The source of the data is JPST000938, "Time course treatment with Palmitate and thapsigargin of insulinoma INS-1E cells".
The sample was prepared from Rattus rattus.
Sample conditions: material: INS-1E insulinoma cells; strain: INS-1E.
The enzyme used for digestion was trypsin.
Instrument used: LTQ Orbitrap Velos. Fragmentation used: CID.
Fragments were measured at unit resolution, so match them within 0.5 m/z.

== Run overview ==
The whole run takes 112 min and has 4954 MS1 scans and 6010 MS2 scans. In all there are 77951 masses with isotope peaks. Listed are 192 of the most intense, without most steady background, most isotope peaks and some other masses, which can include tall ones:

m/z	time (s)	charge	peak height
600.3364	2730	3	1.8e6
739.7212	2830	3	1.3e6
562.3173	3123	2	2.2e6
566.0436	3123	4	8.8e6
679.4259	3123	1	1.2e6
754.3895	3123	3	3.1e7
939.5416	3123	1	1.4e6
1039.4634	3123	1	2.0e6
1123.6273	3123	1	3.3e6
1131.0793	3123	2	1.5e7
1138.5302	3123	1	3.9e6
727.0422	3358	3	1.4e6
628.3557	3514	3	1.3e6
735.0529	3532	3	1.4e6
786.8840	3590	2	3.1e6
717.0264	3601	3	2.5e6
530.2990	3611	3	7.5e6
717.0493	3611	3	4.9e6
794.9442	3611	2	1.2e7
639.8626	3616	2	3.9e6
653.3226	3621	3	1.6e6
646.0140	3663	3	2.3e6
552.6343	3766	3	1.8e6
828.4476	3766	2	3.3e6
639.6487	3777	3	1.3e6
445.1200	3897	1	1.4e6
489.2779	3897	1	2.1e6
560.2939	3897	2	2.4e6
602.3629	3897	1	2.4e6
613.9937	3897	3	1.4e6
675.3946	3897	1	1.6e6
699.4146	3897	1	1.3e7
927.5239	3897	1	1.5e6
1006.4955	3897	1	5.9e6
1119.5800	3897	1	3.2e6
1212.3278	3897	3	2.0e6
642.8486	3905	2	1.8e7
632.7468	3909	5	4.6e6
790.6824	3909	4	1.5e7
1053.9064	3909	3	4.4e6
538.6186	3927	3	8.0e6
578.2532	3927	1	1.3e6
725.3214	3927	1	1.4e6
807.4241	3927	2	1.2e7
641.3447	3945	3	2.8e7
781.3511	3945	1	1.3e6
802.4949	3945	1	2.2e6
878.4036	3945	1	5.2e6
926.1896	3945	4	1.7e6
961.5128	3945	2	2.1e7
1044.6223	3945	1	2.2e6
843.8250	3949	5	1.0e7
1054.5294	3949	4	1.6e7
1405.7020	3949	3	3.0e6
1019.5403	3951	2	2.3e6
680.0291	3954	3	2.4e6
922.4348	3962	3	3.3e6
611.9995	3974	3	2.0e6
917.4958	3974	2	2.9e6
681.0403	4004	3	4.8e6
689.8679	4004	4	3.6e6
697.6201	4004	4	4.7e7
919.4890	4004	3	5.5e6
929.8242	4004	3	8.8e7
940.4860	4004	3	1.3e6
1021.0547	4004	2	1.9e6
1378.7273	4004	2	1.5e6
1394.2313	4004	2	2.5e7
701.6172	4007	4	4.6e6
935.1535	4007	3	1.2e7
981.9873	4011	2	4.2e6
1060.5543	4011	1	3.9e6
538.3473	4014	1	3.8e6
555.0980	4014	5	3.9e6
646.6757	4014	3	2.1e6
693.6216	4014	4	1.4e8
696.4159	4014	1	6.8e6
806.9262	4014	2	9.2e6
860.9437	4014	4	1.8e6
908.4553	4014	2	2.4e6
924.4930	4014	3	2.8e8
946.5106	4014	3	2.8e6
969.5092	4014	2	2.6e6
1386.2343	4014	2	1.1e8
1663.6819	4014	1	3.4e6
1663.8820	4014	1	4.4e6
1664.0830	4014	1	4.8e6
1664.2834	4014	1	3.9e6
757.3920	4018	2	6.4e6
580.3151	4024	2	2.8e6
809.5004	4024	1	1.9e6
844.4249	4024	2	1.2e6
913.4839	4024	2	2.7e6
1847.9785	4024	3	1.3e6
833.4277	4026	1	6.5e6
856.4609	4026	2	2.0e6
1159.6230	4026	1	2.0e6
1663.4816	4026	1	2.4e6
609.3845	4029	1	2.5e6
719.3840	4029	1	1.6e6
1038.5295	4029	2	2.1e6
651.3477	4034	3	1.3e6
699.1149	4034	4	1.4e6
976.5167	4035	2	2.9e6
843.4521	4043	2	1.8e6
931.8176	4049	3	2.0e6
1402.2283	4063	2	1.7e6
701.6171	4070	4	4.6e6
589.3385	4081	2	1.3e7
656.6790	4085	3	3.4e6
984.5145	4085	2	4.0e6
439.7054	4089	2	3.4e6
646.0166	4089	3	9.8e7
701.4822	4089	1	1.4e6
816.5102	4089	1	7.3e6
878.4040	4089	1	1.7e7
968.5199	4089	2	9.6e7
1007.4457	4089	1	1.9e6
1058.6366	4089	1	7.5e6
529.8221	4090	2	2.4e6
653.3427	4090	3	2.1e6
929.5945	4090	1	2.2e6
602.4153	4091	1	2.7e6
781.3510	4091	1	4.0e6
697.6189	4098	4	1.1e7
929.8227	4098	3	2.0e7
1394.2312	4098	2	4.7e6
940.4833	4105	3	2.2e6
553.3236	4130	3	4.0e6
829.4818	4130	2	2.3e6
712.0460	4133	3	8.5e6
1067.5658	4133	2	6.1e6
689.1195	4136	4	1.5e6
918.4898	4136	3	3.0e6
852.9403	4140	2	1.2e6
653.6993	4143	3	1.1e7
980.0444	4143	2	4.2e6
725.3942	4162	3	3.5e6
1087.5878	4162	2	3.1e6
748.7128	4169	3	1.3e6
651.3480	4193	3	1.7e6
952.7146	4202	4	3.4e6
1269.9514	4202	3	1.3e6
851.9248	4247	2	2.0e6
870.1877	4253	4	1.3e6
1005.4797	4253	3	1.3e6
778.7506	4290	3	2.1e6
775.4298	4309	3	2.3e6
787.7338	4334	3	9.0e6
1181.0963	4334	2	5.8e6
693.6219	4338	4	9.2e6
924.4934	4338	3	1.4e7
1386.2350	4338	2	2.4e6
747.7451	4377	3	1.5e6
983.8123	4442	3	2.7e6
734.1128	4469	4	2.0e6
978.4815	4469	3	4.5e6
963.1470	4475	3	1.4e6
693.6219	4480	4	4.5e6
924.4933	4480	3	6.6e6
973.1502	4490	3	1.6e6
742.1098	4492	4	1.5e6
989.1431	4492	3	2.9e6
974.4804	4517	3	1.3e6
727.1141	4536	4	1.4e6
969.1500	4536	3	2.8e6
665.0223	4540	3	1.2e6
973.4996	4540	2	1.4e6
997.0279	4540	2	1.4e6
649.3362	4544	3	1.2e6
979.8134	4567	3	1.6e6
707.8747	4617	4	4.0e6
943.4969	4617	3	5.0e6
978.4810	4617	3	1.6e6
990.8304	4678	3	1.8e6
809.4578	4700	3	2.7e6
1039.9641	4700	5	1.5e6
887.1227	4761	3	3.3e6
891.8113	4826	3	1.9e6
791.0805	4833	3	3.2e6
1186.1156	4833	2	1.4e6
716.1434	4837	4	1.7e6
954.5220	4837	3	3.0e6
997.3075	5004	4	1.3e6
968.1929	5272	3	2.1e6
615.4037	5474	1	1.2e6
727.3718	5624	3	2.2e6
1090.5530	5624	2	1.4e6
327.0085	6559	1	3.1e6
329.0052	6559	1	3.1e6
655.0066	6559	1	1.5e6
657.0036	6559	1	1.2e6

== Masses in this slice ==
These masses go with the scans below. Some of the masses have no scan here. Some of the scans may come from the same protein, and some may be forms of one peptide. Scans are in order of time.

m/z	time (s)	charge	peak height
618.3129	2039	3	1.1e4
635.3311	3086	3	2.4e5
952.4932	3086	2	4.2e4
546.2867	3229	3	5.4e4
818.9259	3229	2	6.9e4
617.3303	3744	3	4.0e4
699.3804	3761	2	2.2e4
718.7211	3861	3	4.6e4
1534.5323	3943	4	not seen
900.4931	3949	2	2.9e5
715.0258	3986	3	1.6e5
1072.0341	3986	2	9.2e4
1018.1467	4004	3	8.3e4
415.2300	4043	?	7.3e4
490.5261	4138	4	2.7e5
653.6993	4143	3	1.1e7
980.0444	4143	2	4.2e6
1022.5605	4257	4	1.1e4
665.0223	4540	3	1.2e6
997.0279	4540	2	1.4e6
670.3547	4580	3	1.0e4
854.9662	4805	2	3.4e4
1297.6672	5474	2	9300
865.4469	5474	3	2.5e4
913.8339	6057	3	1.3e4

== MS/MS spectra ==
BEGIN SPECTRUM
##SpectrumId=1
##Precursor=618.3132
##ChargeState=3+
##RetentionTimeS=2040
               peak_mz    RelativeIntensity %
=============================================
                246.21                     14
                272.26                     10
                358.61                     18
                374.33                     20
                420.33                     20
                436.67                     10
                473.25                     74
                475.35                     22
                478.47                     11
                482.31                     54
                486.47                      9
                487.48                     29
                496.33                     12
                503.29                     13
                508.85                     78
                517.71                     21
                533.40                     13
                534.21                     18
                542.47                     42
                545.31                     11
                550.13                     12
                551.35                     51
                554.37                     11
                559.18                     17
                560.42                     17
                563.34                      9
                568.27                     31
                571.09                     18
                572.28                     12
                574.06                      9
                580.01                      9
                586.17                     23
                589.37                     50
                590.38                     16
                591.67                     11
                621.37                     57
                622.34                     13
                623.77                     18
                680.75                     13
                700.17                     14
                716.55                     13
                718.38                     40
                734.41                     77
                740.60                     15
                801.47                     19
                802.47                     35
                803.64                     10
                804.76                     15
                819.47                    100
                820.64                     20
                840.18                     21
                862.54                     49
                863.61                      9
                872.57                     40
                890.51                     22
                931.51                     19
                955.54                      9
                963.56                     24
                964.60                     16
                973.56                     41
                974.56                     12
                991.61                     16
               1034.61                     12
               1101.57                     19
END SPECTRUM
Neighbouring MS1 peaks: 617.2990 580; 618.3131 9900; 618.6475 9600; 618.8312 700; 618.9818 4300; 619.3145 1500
Marked peaks: 246.21 y2 +AR; 374.33 y3 +Q; 475.35 y4 +T; 589.37 y5 +N; 718.38 y6 +E; 819.47 y7 +T; 890.51 y8 +A; 991.61 y9 +T; 496.33 y9++; 420.33 b1 +(itraq8)-N(deam); 621.37 b3 +NS; 734.41 b4 +L; 862.54 b5 +Q; 963.56 b6 +T; 1034.61 b7 +A; 568.27 b8++ +T; 740.60 b11++ +ENT; 804.76 b12++ +Q; 840.18 b13++ +A; 801.47 y7-H2O; 508.85 b7-H2O++; 590.38 y5 13C; 622.34 b3 13C; 820.64 y7 13C; 863.61 b5 13C; 964.60 b6 13C
Proposed sequence: (itraq8)-N(deam)NSLQTATENTQAR [possible]; (itraq8)-NN(deam)SLQTATENTQAR [possible]
Positional isomers that this scan does not fully resolve.

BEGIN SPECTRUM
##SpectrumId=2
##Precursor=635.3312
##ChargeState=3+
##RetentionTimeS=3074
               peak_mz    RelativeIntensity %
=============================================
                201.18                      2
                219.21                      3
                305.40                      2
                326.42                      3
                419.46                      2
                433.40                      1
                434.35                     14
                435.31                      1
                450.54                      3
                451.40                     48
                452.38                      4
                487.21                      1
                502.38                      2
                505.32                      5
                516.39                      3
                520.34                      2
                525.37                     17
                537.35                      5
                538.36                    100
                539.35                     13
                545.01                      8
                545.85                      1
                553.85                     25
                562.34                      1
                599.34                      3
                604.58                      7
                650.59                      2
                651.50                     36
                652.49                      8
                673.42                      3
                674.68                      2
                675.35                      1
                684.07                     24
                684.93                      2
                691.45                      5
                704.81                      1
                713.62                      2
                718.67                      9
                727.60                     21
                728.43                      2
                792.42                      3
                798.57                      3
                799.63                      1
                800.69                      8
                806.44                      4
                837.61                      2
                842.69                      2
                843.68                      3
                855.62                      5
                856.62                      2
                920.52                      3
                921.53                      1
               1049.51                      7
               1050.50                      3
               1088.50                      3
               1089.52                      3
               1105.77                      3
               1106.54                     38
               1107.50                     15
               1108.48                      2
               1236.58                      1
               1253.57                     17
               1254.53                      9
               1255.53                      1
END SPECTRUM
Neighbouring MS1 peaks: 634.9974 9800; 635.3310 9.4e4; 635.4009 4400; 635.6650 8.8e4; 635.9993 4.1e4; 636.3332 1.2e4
Marked peaks: 451.40 y1 +K(itraq8); 538.36 y2 +S; 651.50 y3 +L; 326.42 y3++; 798.57 y4 +F; 855.62 y5 +G; 434.35 b1 +(itraq8)-E; 505.32 b2 +A; 562.34 b3 +G; 691.45 b4 +E; 806.44 b5 +D; 920.52 b6 +N; 1049.51 b7 +E; 525.37 b7++; 1106.54 b8 +G; 553.85 b8++; 1253.57 b9 +F; 684.07 b10++ +L; 673.42 b4-H2O; 516.39 b7-H2O++; 1088.50 b8-H2O; 1089.52 b8-NH3; 545.01 b8-H2O++; 718.67 b11-H2O++; 727.60 b11++ or y11-NH3++; 435.31 b1 13C; 452.38 y1 13C; 539.35 y2 13C; 652.49 y3 13C; 799.63 y4 13C; 856.62 y5 13C; 921.53 b6 13C; 1050.50 b7 13C; 1107.50 b8 13C; 1254.53 b9 13C
Proposed sequence: (itraq8)-EAGEDNEGFLSK(itraq8) [confident]

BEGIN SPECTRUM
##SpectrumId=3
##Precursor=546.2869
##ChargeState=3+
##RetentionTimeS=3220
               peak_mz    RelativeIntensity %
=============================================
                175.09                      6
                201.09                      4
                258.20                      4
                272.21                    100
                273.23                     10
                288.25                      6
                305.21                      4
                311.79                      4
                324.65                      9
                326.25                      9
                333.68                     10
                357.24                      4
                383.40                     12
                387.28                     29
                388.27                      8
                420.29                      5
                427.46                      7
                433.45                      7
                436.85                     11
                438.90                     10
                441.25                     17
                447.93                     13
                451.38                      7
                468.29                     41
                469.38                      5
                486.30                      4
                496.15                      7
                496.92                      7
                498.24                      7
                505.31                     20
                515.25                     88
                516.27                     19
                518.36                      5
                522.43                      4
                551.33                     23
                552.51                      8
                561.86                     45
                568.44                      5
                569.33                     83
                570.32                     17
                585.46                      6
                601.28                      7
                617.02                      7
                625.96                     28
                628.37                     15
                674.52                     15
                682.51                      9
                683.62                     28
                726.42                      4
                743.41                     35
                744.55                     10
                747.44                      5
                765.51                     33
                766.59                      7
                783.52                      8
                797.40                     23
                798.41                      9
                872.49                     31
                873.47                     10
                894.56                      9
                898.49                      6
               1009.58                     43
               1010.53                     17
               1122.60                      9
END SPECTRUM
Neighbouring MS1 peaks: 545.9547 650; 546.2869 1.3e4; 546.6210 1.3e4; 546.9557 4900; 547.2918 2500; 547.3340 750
Marked peaks: 175.09 y1 +R; 272.21 y2 +P; 387.28 y3 +D; 515.25 y4 +Q; 258.20 y4++; 628.37 y5 +L; 743.41 y6 +D; 872.49 y7 +E; 436.85 y7++; 486.30 y8++ +V; 585.46 y10++ +TP; 468.29 b1 +(itraq8)-Y; 569.33 b2 +T; 333.68 b3++ +P; 765.51 b4 +V; 383.40 b4++; 894.56 b5 +E; 447.93 b5++; 1009.58 b6 +D; 505.31 b6++; 1122.60 b7 +L; 561.86 b7++; 625.96 b8++ +Q; 683.62 b9++ +D; 498.24 y4-NH3; 726.42 y6-NH3; 551.33 b2-H2O; 747.44 b4-H2O; 438.90 b5-H2O++; 617.02 b8-H2O++; 674.52 b9-H2O++; 388.27 y3 13C; 469.38 b1 13C; 516.27 y4 13C; 552.51 b2-H2O 13C; 570.32 b2 13C; 744.55 y6 13C; 766.59 b4 13C; 873.47 y7 13C; 1010.53 b6 13C
Proposed sequence: (itraq8)-YTPVEDLQDPR [confident]

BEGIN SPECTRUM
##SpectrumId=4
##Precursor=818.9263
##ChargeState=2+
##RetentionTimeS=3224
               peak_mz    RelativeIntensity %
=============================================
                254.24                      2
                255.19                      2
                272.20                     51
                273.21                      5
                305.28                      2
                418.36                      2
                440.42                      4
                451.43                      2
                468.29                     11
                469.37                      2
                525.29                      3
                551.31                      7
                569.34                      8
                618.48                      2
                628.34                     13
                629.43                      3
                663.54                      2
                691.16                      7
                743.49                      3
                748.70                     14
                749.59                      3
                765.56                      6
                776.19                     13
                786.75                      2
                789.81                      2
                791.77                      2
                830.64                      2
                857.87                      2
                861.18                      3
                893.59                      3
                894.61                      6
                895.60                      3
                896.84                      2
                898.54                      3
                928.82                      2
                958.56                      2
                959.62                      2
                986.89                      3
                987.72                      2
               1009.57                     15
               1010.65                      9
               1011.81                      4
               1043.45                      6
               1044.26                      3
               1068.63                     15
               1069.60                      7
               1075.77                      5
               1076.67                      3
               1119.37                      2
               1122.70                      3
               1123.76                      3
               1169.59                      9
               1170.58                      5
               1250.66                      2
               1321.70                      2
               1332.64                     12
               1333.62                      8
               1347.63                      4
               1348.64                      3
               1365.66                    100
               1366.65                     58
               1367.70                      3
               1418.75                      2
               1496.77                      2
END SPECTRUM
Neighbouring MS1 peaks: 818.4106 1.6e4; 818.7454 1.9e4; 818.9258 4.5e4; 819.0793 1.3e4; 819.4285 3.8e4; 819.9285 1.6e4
The same neutral mass as scan 3, in a different charge state and at about the same time. Recurring here: that scan's b2, b4, b5, b6, b7, y2, y5 and y6.
Marked peaks: 272.20 y2 +PR; 628.34 y5 +LQD; 743.49 y6 +D; 1068.63 y9 +PVE; 1169.59 y10 +T; 468.29 b1 +(itraq8)-Y; 569.34 b2 +T; 765.56 b4 +PV; 894.61 b5 +E; 1009.57 b6 +D; 1122.70 b7 +L; 1250.66 b8 +Q; 1365.66 b9 +D; 255.19 y2-NH3; 551.31 b2-H2O; 1347.63 b9-H2O; 440.42 a1; 469.37 b1 13C; 629.43 y5 13C; 895.60 b5 13C; 1010.65 b6 13C; 1069.60 y9 13C; 1170.58 y10 13C; 1366.65 b9 13C
Proposed sequence: (itraq8)-YTPVEDLQDPR [confident]

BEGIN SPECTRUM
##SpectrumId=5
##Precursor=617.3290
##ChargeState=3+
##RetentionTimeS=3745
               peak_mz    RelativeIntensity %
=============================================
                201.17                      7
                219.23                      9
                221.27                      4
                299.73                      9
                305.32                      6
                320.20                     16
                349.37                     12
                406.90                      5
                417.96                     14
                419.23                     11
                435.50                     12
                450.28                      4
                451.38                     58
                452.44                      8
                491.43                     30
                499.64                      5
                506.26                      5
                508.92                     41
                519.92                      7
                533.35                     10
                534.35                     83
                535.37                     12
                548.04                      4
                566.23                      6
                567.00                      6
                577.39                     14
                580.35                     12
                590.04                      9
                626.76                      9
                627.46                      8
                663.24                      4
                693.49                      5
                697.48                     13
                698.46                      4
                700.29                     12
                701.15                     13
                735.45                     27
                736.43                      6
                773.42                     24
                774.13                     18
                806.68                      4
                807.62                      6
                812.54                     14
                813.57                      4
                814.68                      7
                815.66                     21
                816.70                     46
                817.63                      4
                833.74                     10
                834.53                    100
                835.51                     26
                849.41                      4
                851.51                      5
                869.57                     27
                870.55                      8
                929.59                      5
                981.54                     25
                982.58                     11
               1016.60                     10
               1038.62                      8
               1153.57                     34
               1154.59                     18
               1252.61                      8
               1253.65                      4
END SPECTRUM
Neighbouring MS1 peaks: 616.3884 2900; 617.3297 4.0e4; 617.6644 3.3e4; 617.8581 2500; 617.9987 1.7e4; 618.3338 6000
Marked peaks: 451.38 y1 +K(itraq8); 299.73 y2++ +M(ox); 697.48 y3 +V; 349.37 y3++; 812.54 y4 +D; 406.90 y4++; 869.57 y5 +G; 435.50 y5++; 1016.60 y6 +F; 508.92 y6++; 735.45 b4; 834.53 b5 +V; 417.96 b5++; 981.54 b6 +F; 1038.62 b7 +G; 519.92 b7++; 1153.57 b8 +D; 577.39 b8++; 1252.61 b9 +V; 626.76 b9++; 700.29 b10++ +M(ox); 580.35 y2-H2O; 851.51 y5-H2O; 491.43 b2 or b6++; 452.44 y1 13C; 698.46 y3 13C; 736.43 b4 13C; 813.57 y4 13C; 835.51 b5 13C; 870.55 y5 13C; 982.58 b6 13C; 1154.59 b8 13C; 1253.65 b9 13C
Proposed sequence: (itraq8)-SVDEVFGDVM(ox)K(itraq8) [confident]

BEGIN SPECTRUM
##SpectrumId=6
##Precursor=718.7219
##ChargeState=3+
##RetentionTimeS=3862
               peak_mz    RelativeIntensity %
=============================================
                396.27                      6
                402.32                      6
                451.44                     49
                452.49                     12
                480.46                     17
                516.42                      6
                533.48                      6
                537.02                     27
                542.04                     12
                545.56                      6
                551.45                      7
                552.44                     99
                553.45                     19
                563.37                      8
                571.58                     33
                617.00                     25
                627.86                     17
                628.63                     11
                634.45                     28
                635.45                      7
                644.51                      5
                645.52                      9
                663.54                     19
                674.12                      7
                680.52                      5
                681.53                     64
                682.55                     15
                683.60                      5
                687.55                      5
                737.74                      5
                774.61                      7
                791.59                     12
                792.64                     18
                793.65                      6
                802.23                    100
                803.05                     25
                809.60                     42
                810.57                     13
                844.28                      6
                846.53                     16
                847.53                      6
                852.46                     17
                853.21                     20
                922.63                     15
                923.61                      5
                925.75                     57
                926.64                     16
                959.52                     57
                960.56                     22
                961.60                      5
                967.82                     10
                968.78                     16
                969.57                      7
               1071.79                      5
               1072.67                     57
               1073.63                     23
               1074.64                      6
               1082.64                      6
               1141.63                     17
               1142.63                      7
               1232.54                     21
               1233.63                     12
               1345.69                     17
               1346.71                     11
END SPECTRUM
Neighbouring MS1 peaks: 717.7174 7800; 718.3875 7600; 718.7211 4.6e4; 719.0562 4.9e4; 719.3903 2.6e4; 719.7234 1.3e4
Marked peaks: 451.44 y1 +K(itraq8); 552.44 y2 +T; 681.53 y3 +E; 809.60 y4 +Q; 922.63 y5 +L; 1082.64 y6 +C(cam); 542.04 y6++; 563.37 b2 +(itraq8)-EE; 634.45 b3 +A; 846.53 b5 +PD; 959.52 b6 +I; 480.46 b6++; 1072.67 b7 +L; 537.02 b7++; 617.00 b8++ +C(cam); 1345.69 b9 +L; 737.74 b10++ +Q; 802.23 b11++ +E; 663.54 y3-H2O; 791.59 y4-H2O; 452.49 y1 13C; 553.45 y2 13C; 635.45 b3 13C; 682.55 y3 13C; 810.57 y4 13C; 847.53 b5 13C; 923.61 y5 13C; 960.56 b6 13C; 1073.63 b7 13C; 1346.71 b9 13C
Proposed sequence: (itraq8)-EEAPDILC(cam)LQETK(itraq8) [confident]

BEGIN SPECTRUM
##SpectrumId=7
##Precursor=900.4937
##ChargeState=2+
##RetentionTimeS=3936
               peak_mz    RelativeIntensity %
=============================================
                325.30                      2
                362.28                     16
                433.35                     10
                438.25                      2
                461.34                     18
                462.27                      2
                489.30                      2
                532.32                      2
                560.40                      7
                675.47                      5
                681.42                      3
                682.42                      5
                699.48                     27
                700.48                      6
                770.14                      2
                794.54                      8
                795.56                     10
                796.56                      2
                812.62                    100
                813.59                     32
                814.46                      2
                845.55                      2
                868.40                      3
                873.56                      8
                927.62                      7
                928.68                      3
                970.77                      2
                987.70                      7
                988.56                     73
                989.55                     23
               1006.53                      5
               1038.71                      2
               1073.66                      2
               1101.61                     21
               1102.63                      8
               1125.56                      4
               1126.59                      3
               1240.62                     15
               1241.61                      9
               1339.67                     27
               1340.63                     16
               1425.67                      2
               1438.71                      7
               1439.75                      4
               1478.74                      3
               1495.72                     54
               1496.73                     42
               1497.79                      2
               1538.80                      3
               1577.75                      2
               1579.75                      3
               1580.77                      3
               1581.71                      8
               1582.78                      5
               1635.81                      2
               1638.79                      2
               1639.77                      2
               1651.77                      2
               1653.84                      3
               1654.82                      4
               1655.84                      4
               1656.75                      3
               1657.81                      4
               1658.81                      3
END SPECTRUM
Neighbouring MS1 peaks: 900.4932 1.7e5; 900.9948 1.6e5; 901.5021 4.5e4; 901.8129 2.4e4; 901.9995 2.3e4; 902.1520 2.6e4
Marked peaks: 489.30 y5; 560.40 y6 +A; 812.62 y8 +HD; 988.56 b5; 1125.56 b6 +H; 1240.62 b7 +D; 1425.67 b10 +AGG; 794.54 y8-H2O; 795.56 y8-NH3; 796.56 y8-NH3 13C; 813.59 y8 13C; 989.55 b5 13C; 1241.61 b7 13C
Proposed sequence: (itraq8)-ERERIHDAGGTVR [likely]

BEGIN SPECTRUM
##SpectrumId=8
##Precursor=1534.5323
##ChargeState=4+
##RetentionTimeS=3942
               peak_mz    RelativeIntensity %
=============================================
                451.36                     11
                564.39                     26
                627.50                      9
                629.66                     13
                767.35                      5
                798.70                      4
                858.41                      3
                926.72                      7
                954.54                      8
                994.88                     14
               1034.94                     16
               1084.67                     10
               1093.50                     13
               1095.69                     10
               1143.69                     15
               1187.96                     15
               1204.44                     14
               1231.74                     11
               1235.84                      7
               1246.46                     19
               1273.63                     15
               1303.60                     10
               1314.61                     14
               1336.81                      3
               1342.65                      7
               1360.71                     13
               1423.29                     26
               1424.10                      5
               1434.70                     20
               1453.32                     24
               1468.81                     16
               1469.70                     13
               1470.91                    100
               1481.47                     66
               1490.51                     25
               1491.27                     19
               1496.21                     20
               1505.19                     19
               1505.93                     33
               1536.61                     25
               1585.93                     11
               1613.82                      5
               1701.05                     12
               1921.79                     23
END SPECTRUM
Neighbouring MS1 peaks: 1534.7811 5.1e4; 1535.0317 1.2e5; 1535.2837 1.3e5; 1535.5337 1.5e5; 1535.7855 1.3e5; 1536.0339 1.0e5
Marked peaks: -
Proposed sequence: unidentified

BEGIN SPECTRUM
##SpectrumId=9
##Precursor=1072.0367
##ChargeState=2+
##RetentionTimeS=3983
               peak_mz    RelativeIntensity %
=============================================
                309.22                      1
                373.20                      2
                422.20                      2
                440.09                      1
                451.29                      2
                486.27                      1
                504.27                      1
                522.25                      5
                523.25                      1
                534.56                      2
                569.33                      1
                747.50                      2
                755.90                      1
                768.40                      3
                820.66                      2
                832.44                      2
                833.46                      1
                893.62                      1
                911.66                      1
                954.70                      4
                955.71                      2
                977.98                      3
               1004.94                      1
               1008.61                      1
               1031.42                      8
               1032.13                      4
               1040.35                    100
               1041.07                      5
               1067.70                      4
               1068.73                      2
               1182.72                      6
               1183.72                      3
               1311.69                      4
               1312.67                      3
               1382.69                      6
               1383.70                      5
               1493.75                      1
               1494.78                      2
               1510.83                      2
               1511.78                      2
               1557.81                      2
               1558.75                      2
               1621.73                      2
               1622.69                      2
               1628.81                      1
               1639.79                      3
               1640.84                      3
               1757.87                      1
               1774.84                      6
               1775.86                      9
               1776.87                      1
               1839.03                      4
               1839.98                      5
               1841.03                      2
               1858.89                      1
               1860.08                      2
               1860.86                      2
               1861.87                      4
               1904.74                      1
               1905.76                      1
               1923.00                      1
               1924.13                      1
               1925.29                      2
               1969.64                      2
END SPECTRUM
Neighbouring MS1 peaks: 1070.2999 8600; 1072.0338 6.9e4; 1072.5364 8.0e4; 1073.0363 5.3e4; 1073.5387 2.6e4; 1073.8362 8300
Marked peaks: 451.29 y3 +FER; 522.25 y4 +A; 954.70 y5 +K(itraq8); 1067.70 y6 +L; 1182.72 y7 +D; 1311.69 y8 +E; 1382.69 y9 +A; 1510.83 y10 +Q; 1639.79 y11 +E; 832.44 b7; 523.25 y4 13C; 833.46 b7 13C; 955.71 y5 13C; 1068.73 y6 13C; 1183.72 y7 13C; 1312.67 y8 13C; 1383.70 y9 13C; 1511.78 y10 13C; 1640.84 y11 13C
Proposed sequence: (ac)-M(ox)NSLEQAEDLK(itraq8)AFER [confident]

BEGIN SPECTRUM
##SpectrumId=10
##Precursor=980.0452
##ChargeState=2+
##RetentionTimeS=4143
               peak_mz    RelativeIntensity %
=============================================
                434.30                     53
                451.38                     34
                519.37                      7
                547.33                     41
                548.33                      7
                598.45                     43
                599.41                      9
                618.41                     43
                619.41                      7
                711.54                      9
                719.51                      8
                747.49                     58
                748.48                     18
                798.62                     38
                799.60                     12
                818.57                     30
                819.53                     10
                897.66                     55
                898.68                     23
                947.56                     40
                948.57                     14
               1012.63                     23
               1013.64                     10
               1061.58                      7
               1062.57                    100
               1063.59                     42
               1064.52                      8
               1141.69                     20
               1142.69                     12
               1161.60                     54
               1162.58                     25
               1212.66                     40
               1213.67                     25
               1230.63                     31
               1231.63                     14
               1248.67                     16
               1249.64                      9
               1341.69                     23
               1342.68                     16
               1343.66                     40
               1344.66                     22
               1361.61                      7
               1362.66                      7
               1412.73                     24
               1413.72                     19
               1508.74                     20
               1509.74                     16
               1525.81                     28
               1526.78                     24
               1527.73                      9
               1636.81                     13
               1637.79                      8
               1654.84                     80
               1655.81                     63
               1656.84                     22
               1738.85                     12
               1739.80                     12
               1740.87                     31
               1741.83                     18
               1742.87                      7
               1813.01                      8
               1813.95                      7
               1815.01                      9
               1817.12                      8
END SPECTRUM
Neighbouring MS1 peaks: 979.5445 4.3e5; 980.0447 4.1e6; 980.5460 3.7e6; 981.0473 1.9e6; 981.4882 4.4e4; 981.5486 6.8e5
Marked peaks: 451.38 y1 +K(itraq8); 598.45 y2 +F; 711.54 y3 +I; 798.62 y4 +S; 897.66 y5 +V; 1012.63 y6 +D; 1141.69 y7 +E; 1212.66 y8 +A; 1341.69 y9 +E; 1412.73 y10 +A; 1525.81 y11 +L; 434.30 b1 +(itraq8)-E; 547.33 b2 +L; 618.41 b3 +A; 747.49 b4 +E; 818.57 b5 +A; 947.56 b6 +E; 1062.57 b7 +D; 1161.60 b8 +V; 1248.67 b9 +S; 1361.61 b10 +I; 1508.74 b11 +F; 1230.63 b9-H2O; 1343.66 b10-H2O; 519.37 a2; 719.51 a4; 548.33 b2 13C; 599.41 y2 13C; 619.41 b3 13C; 748.48 b4 13C; 799.60 y4 13C; 819.53 b5 13C; 898.68 y5 13C; 948.57 b6 13C; 1013.64 y6 13C; 1063.59 b7 13C; 1142.69 y7 13C; 1162.58 b8 13C; 1213.67 y8 13C; 1231.63 b9-H2O 13C; 1249.64 b9 13C; 1342.68 y9 13C; 1344.66 b10-H2O 13C; 1362.66 b10 13C; 1413.72 y10 13C; 1509.74 b11 13C; 1526.78 y11 13C
Proposed sequence: (itraq8)-ELAEAEDVSIFK(itraq8) [confident]

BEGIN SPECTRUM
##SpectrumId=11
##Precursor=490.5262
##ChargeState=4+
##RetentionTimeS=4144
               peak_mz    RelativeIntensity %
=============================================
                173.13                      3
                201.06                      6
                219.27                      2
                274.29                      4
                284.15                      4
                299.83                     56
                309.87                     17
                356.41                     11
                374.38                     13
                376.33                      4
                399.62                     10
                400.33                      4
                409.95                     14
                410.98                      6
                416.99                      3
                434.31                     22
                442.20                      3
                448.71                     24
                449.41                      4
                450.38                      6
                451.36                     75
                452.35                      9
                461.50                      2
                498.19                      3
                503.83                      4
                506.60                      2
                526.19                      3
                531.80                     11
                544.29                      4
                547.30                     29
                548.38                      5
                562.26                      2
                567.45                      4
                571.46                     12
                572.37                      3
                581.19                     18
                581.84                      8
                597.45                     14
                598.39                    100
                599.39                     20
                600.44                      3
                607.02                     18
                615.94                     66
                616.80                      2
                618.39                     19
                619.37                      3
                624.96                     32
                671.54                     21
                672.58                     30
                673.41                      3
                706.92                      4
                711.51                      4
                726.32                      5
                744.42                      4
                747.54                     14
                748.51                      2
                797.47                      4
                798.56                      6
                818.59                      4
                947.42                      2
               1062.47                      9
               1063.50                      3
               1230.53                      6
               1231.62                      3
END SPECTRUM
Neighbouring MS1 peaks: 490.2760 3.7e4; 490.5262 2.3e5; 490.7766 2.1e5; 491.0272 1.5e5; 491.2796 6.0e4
Same neutral mass as scan 10, in a different charge state and at about the same time. Recurring here: scan 10's b4, b5, b6, b7, y1, y2, y3 and y4.
Marked peaks: 451.36 y1 +K(itraq8); 598.39 y2 +F; 299.83 y2++; 711.51 y3 +I; 356.41 y3++; 798.56 y4 +S; 449.41 y5++ +V; 571.46 y7++ +ED; 607.02 y8++ +A; 671.54 y9++ +E; 706.92 y10++ +A; 434.31 b1 +(itraq8)-E; 547.30 b2 +L; 618.39 b3 +A; 309.87 b3++; 747.54 b4 +E; 374.38 b4++; 818.59 b5 +A; 409.95 b5++; 947.42 b6 +E; 1062.47 b7 +D; 531.80 b7++; 581.19 b8++ +V; 624.96 b9++ +S; 615.94 b9-H2O++; 672.58 b10-H2O++; 452.35 y1 13C; 548.38 b2 13C; 599.39 y2 13C; 619.37 b3 13C; 748.51 b4 13C; 1063.50 b7 13C
Proposed sequence: (itraq8)-ELAEAEDVSIFK(itraq8) [confident]

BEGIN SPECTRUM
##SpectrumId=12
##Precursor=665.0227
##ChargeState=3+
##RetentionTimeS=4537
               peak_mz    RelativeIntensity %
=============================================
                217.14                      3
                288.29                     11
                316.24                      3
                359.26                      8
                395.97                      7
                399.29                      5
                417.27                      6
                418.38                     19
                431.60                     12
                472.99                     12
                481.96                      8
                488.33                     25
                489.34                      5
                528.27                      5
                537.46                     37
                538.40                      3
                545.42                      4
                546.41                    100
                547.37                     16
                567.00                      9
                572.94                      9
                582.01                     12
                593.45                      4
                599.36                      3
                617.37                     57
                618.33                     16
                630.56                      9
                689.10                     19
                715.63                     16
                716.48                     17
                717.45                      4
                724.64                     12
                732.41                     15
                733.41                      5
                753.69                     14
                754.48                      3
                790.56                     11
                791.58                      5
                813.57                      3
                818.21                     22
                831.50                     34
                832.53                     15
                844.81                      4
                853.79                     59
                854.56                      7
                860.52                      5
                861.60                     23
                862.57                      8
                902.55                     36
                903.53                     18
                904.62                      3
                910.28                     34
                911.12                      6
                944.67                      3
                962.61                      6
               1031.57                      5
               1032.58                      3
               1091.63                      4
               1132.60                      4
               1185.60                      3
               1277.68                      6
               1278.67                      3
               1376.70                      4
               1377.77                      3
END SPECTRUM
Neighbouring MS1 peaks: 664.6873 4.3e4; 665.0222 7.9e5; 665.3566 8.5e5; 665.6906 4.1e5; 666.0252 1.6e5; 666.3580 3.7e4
Marked peaks: 288.29 y2 +LR; 359.26 y3 +A; 488.33 y4 +E; 617.37 y5 +E; 716.48 y6 +V; 831.50 y7 +D; 902.55 y8 +A; 1031.57 y9 +E; 1132.60 y10 +T; 567.00 y10++; 724.64 y13++ +PFA; 418.38 b1 +(itraq8)-L; 790.56 b4 +QPF; 861.60 b5 +A; 431.60 b5++; 962.61 b6 +T; 1091.63 b7 +E; 582.01 b8++ +A; 1277.68 b9 +D; 1376.70 b10 +V; 689.10 b10++; 753.69 b11++ +E; 818.21 b12++ +E; 853.79 b13++ +A; 910.28 b14++ +L; 599.36 y5-H2O; 813.57 y7-H2O; 1185.60 y11-H2O; 593.45 y11-H2O++; 715.63 y13-H2O++; 944.67 b6-H2O; 537.46 b7-H2O++; 572.94 b8-H2O++; 630.56 b9-H2O++; 546.41 b2 or b7++; 489.34 y4 13C; 618.33 y5 13C; 717.45 y6 13C; 791.58 b4 13C; 832.53 y7 13C; 862.57 b5 13C; 903.53 y8 13C; 1032.58 y9 13C; 1278.67 b9 13C; 1377.77 b10 13C
Proposed sequence: (itraq8)-LQPFATEADVEEALR [confident]

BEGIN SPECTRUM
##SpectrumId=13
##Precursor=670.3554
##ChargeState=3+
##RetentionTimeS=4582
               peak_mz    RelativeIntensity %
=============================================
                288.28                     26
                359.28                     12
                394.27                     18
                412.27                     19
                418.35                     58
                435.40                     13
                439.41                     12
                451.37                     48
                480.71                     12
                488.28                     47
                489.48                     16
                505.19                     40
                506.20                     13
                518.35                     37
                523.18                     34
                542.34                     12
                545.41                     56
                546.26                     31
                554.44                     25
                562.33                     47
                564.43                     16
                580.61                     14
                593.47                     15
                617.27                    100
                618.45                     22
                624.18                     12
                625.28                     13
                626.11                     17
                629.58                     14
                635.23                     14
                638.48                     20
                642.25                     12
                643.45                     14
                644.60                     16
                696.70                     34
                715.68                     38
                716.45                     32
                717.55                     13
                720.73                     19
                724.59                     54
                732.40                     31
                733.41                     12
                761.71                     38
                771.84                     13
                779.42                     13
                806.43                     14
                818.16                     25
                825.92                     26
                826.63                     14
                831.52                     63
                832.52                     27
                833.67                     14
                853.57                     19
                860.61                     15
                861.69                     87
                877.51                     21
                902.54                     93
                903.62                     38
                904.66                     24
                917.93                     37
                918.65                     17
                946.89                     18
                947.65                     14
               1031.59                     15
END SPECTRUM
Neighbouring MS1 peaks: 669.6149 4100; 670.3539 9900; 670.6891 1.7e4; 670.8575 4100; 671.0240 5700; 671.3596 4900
Against scan 12, this peptide measures about 16.00 Da heavier. Recurring here: scan 12's y2, y3, y4, y5, y6, y7, y8 and y9. Moved by the same mass, divided by the ion's charge: scan 12's b4 to 806.43, b5 to 877.51, b11++ to 761.71, b12++ to 825.92, b13++ to 861.69.
Marked peaks: 288.28 y2 +LR; 359.28 y3 +A; 488.28 y4 +E; 617.27 y5 +E; 716.45 y6 +V; 831.52 y7 +D; 902.54 y8 +A; 1031.59 y9 +E; 732.40 y13++; 418.35 b1 +(itraq8)-L; 806.43 b4 +QP(ox)F; 877.51 b5 +A; 554.44 b7++ +TE; 761.71 b11++; 825.92 b12++ +E; 861.69 b13++ +A; 917.93 b14++ +L; 545.41 b7-H2O++; 638.48 b9-H2O++; 518.35 a2; 489.48 y4 13C; 618.45 y5 13C; 717.55 y6 13C; 832.52 y7 13C; 903.62 y8 13C
Proposed sequence: (itraq8)-LQP(ox)FATEADVEEALR [likely]

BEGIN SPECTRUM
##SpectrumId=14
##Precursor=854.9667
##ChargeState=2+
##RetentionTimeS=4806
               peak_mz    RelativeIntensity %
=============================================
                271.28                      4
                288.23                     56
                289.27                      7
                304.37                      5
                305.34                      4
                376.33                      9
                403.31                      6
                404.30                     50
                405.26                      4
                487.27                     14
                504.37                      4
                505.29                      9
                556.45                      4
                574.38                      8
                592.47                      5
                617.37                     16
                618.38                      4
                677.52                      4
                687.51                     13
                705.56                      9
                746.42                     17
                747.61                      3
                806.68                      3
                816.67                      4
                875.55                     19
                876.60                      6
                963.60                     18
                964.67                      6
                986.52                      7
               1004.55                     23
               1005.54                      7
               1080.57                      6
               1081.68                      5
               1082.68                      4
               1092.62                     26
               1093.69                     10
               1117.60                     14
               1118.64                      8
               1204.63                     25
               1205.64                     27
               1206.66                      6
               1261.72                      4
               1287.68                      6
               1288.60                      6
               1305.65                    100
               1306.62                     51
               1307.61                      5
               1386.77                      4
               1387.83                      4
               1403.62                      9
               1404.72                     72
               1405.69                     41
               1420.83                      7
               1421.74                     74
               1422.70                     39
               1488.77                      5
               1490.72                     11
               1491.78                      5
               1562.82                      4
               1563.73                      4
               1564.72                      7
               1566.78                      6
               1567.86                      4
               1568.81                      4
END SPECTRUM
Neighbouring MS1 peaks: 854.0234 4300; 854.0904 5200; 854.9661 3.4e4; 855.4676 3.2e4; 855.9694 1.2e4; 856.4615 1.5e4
Marked peaks: 288.23 y2 +LR; 403.31 y3 +D; 504.37 y4 +T; 617.37 y5 +L; 746.42 y6 +E; 875.55 y7 +E; 1004.55 y8 +E; 1117.60 y9 +L; 1204.63 y10 +S; 1305.65 y11 +T; 404.30 b1 +(itraq8)-V; 505.29 b2 +T; 592.47 b3 +S; 705.56 b4 +L; 963.60 b6 +EE; 1092.62 b7 +E; 1205.64 b8 +L; 1421.74 b10 +TD; 271.28 y2-NH3; 986.52 y8-H2O; 1287.68 y11-H2O; 574.38 b3-H2O; 687.51 b4-H2O; 1403.62 b10-H2O; 376.33 a1; 677.52 a4; 487.27 y4-NH3 or b2-H2O; 405.26 b1 13C; 618.38 y5 13C; 747.61 y6 13C; 876.60 y7 13C; 964.67 b6 13C; 1005.54 y8 13C; 1093.69 b7 13C; 1118.64 y9 13C; 1206.66 b8 13C; 1306.62 y11 13C; 1422.70 b10 13C
Proposed sequence: (itraq8)-VTSLEEELTDLR [confident]

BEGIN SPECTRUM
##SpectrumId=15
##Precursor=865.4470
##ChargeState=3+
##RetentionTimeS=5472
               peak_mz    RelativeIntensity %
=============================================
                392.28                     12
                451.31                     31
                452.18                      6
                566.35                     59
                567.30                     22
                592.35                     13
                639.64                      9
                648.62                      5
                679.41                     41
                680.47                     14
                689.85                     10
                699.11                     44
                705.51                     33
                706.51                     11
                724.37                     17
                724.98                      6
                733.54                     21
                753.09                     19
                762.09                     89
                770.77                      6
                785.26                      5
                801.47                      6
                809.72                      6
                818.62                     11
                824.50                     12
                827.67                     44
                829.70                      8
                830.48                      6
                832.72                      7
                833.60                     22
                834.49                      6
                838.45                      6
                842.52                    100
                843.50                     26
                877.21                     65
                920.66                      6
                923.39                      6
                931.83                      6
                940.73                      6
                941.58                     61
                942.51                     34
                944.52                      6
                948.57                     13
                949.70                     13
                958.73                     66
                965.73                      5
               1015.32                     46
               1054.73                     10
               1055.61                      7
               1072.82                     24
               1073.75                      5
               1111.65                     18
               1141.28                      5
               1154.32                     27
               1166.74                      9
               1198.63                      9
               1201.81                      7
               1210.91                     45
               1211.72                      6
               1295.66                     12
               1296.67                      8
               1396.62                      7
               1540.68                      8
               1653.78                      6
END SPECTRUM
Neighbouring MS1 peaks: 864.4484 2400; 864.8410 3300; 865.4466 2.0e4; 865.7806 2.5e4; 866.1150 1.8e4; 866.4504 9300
Marked peaks: 451.31 y3 +YIR; 566.35 y4 +D; 679.41 y5 +L; 842.52 y6 +Y; 941.58 y7 +V; 1054.73 y8 +L; 1111.65 y9 +G; 1198.63 y10 +S; 392.28 b1 +(itraq8)-S; 592.35 b3 +SL; 705.51 b4 +I; 833.60 b5 +Q; 948.57 b6 +D; 1166.74 b7 +W(diox); 1295.66 b8 +E; 1396.62 b9 +T; 699.11 b9++; 1540.68 b11 +SG; 1653.78 b12 +L; 827.67 b12++; 877.21 b13++ +V; 958.73 b14++ +Y; 1015.32 b15++ +L; 1072.82 b16++ +D; 1154.32 b17++ +Y; 1210.91 b18++ +I; 689.85 b9-H2O++; 733.54 b10-H2O++; 762.09 b11-H2O++; 818.62 b12-H2O++; 1201.81 b18-H2O++; 920.66 a6; 452.18 y3 13C; 567.30 y4 13C; 680.47 y5 13C; 706.51 b4 13C; 834.49 b5 13C; 843.50 y6 13C; 942.51 y7 13C; 1055.61 y8 13C; 1296.67 b8 13C
Proposed sequence: (itraq8)-SSLIQDW(diox)ETSGLVYLDYIR [probable]

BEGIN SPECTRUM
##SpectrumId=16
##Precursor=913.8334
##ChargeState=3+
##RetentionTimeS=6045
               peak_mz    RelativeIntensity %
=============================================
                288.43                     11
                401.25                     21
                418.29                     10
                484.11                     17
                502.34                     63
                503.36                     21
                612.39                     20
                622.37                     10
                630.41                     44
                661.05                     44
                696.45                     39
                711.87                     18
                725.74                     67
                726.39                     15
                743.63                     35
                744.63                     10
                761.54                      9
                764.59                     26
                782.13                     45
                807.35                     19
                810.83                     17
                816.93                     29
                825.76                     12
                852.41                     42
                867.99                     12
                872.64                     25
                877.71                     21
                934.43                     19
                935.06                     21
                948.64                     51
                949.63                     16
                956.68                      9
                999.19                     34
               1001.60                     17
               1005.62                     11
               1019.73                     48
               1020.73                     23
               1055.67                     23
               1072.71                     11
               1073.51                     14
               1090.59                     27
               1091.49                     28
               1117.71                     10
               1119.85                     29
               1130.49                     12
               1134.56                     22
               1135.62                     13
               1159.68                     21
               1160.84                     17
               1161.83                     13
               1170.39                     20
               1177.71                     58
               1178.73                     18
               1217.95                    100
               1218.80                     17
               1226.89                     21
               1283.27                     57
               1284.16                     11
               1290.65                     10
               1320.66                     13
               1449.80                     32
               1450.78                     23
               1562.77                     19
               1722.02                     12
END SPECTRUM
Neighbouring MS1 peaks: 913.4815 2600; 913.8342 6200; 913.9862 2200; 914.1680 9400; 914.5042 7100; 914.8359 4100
Marked peaks: 288.43 y2 +LR; 401.25 y3 +I; 502.34 y4 +T; 630.41 y5 +Q; 743.63 y6 +L; 872.64 y7 +E; 1019.73 y8 +F; 1090.59 y9 +A; 1177.71 y10 +S; 1290.65 y11 +I; 867.99 y15++; 418.29 b1 +(itraq8)-L; 764.59 b4 +FAQ; 877.71 b5 +L; 948.64 b6 +A; 1005.62 b7 +G; 1134.56 b8 +E; 1320.66 b10 +DA; 661.05 b10++; 1449.80 b11 +E; 725.74 b11++; 1562.77 b12 +I; 782.13 b12++; 825.76 b13++ +S; 934.43 b15++ +AF; 999.19 b16++ +E; 1055.67 b17++ +L; 1119.85 b18++ +Q; 1170.39 b19++ +T; 1226.89 b20++ +I; 1283.27 b21++ +L; 612.39 y5-H2O; 1001.60 y8-H2O; 1072.71 y9-H2O; 1159.68 y10-H2O; 1117.71 b8-NH3; 1217.95 b20-H2O++; 503.36 y4 13C; 744.63 y6 13C; 949.63 b6 13C; 1020.73 y8 13C; 1135.62 b8 13C; 1160.84 y10-H2O 13C; 1178.73 y10 13C; 1450.78 b11 13C
Proposed sequence: (itraq8)-LFAQLAGEDAEISAFELQTILR [confident]

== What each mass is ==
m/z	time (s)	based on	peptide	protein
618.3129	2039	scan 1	(itraq8)-N(deam)NSLQTATENTQAR (site uncertain)	Fkbp15
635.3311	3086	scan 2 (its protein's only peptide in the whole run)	(itraq8)-EAGEDNEGFLSK(itraq8)	Dnaja3 (rests on one peptide)
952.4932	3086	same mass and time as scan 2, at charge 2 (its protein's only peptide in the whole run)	(itraq8)-EAGEDNEGFLSK(itraq8)	Dnaja3 (rests on one peptide)
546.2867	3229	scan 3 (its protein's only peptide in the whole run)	(itraq8)-YTPVEDLQDPR	Setd1a (rests on one peptide)
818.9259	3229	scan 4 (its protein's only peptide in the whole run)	(itraq8)-YTPVEDLQDPR	Setd1a (rests on one peptide)
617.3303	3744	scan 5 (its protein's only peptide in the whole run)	(itraq8)-SVDEVFGDVM(ox)K(itraq8)	Cmpk1 (rests on one peptide)
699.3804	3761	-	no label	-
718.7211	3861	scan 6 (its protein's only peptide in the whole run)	(itraq8)-EEAPDILC(cam)LQETK(itraq8)	Apex1 (rests on one peptide)
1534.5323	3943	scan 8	no label	-
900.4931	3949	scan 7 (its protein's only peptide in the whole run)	(itraq8)-ERERIHDAGGTVR (uncertain)	Ppm1n, if the peptide is right (rests on one peptide)
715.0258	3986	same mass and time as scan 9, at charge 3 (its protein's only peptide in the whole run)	(ac)-M(ox)NSLEQAEDLK(itraq8)AFER	Nuclear envelope phosphatase-regulatory subunit 1 (A6KDA6) (rests on one peptide)
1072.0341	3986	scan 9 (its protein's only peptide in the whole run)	(ac)-M(ox)NSLEQAEDLK(itraq8)AFER	Nuclear envelope phosphatase-regulatory subunit 1 (A6KDA6) (rests on one peptide)
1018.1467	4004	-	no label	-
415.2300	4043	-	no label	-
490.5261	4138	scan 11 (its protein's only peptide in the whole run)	(itraq8)-ELAEAEDVSIFK(itraq8)	Atp5me (rests on one peptide)
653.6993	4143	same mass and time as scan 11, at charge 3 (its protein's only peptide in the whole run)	(itraq8)-ELAEAEDVSIFK(itraq8)	Atp5me (rests on one peptide)
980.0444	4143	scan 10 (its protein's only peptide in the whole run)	(itraq8)-ELAEAEDVSIFK(itraq8)	Atp5me (rests on one peptide)
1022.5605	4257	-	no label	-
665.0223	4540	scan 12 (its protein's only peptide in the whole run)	(itraq8)-LQPFATEADVEEALR	Mcm5 (rests on one peptide)
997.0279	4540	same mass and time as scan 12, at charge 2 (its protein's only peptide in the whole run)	(itraq8)-LQPFATEADVEEALR	Mcm5 (rests on one peptide)
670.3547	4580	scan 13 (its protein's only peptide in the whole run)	(itraq8)-LQP(ox)FATEADVEEALR (uncertain)	Mcm5, if the peptide is right (rests on one peptide)
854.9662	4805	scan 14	(itraq8)-VTSLEEELTDLR	Fkbp15
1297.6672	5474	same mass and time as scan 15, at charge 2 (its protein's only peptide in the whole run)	(itraq8)-SSLIQDW(diox)ETSGLVYLDYIR	Nup98 (rests on one peptide)
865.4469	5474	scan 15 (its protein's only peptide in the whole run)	(itraq8)-SSLIQDW(diox)ETSGLVYLDYIR	Nup98 (rests on one peptide)
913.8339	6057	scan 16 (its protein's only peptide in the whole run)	(itraq8)-LFAQLAGEDAEISAFELQTILR	Capn2 (rests on one peptide)

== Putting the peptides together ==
- Scans 1 and 14: 2 peptides of peptidylprolyl isomerase (Fkbp15, A0A8I6A7U0, Rattus norvegicus). These scans cover residues 617-630 and 722-733 of its 1215 residues.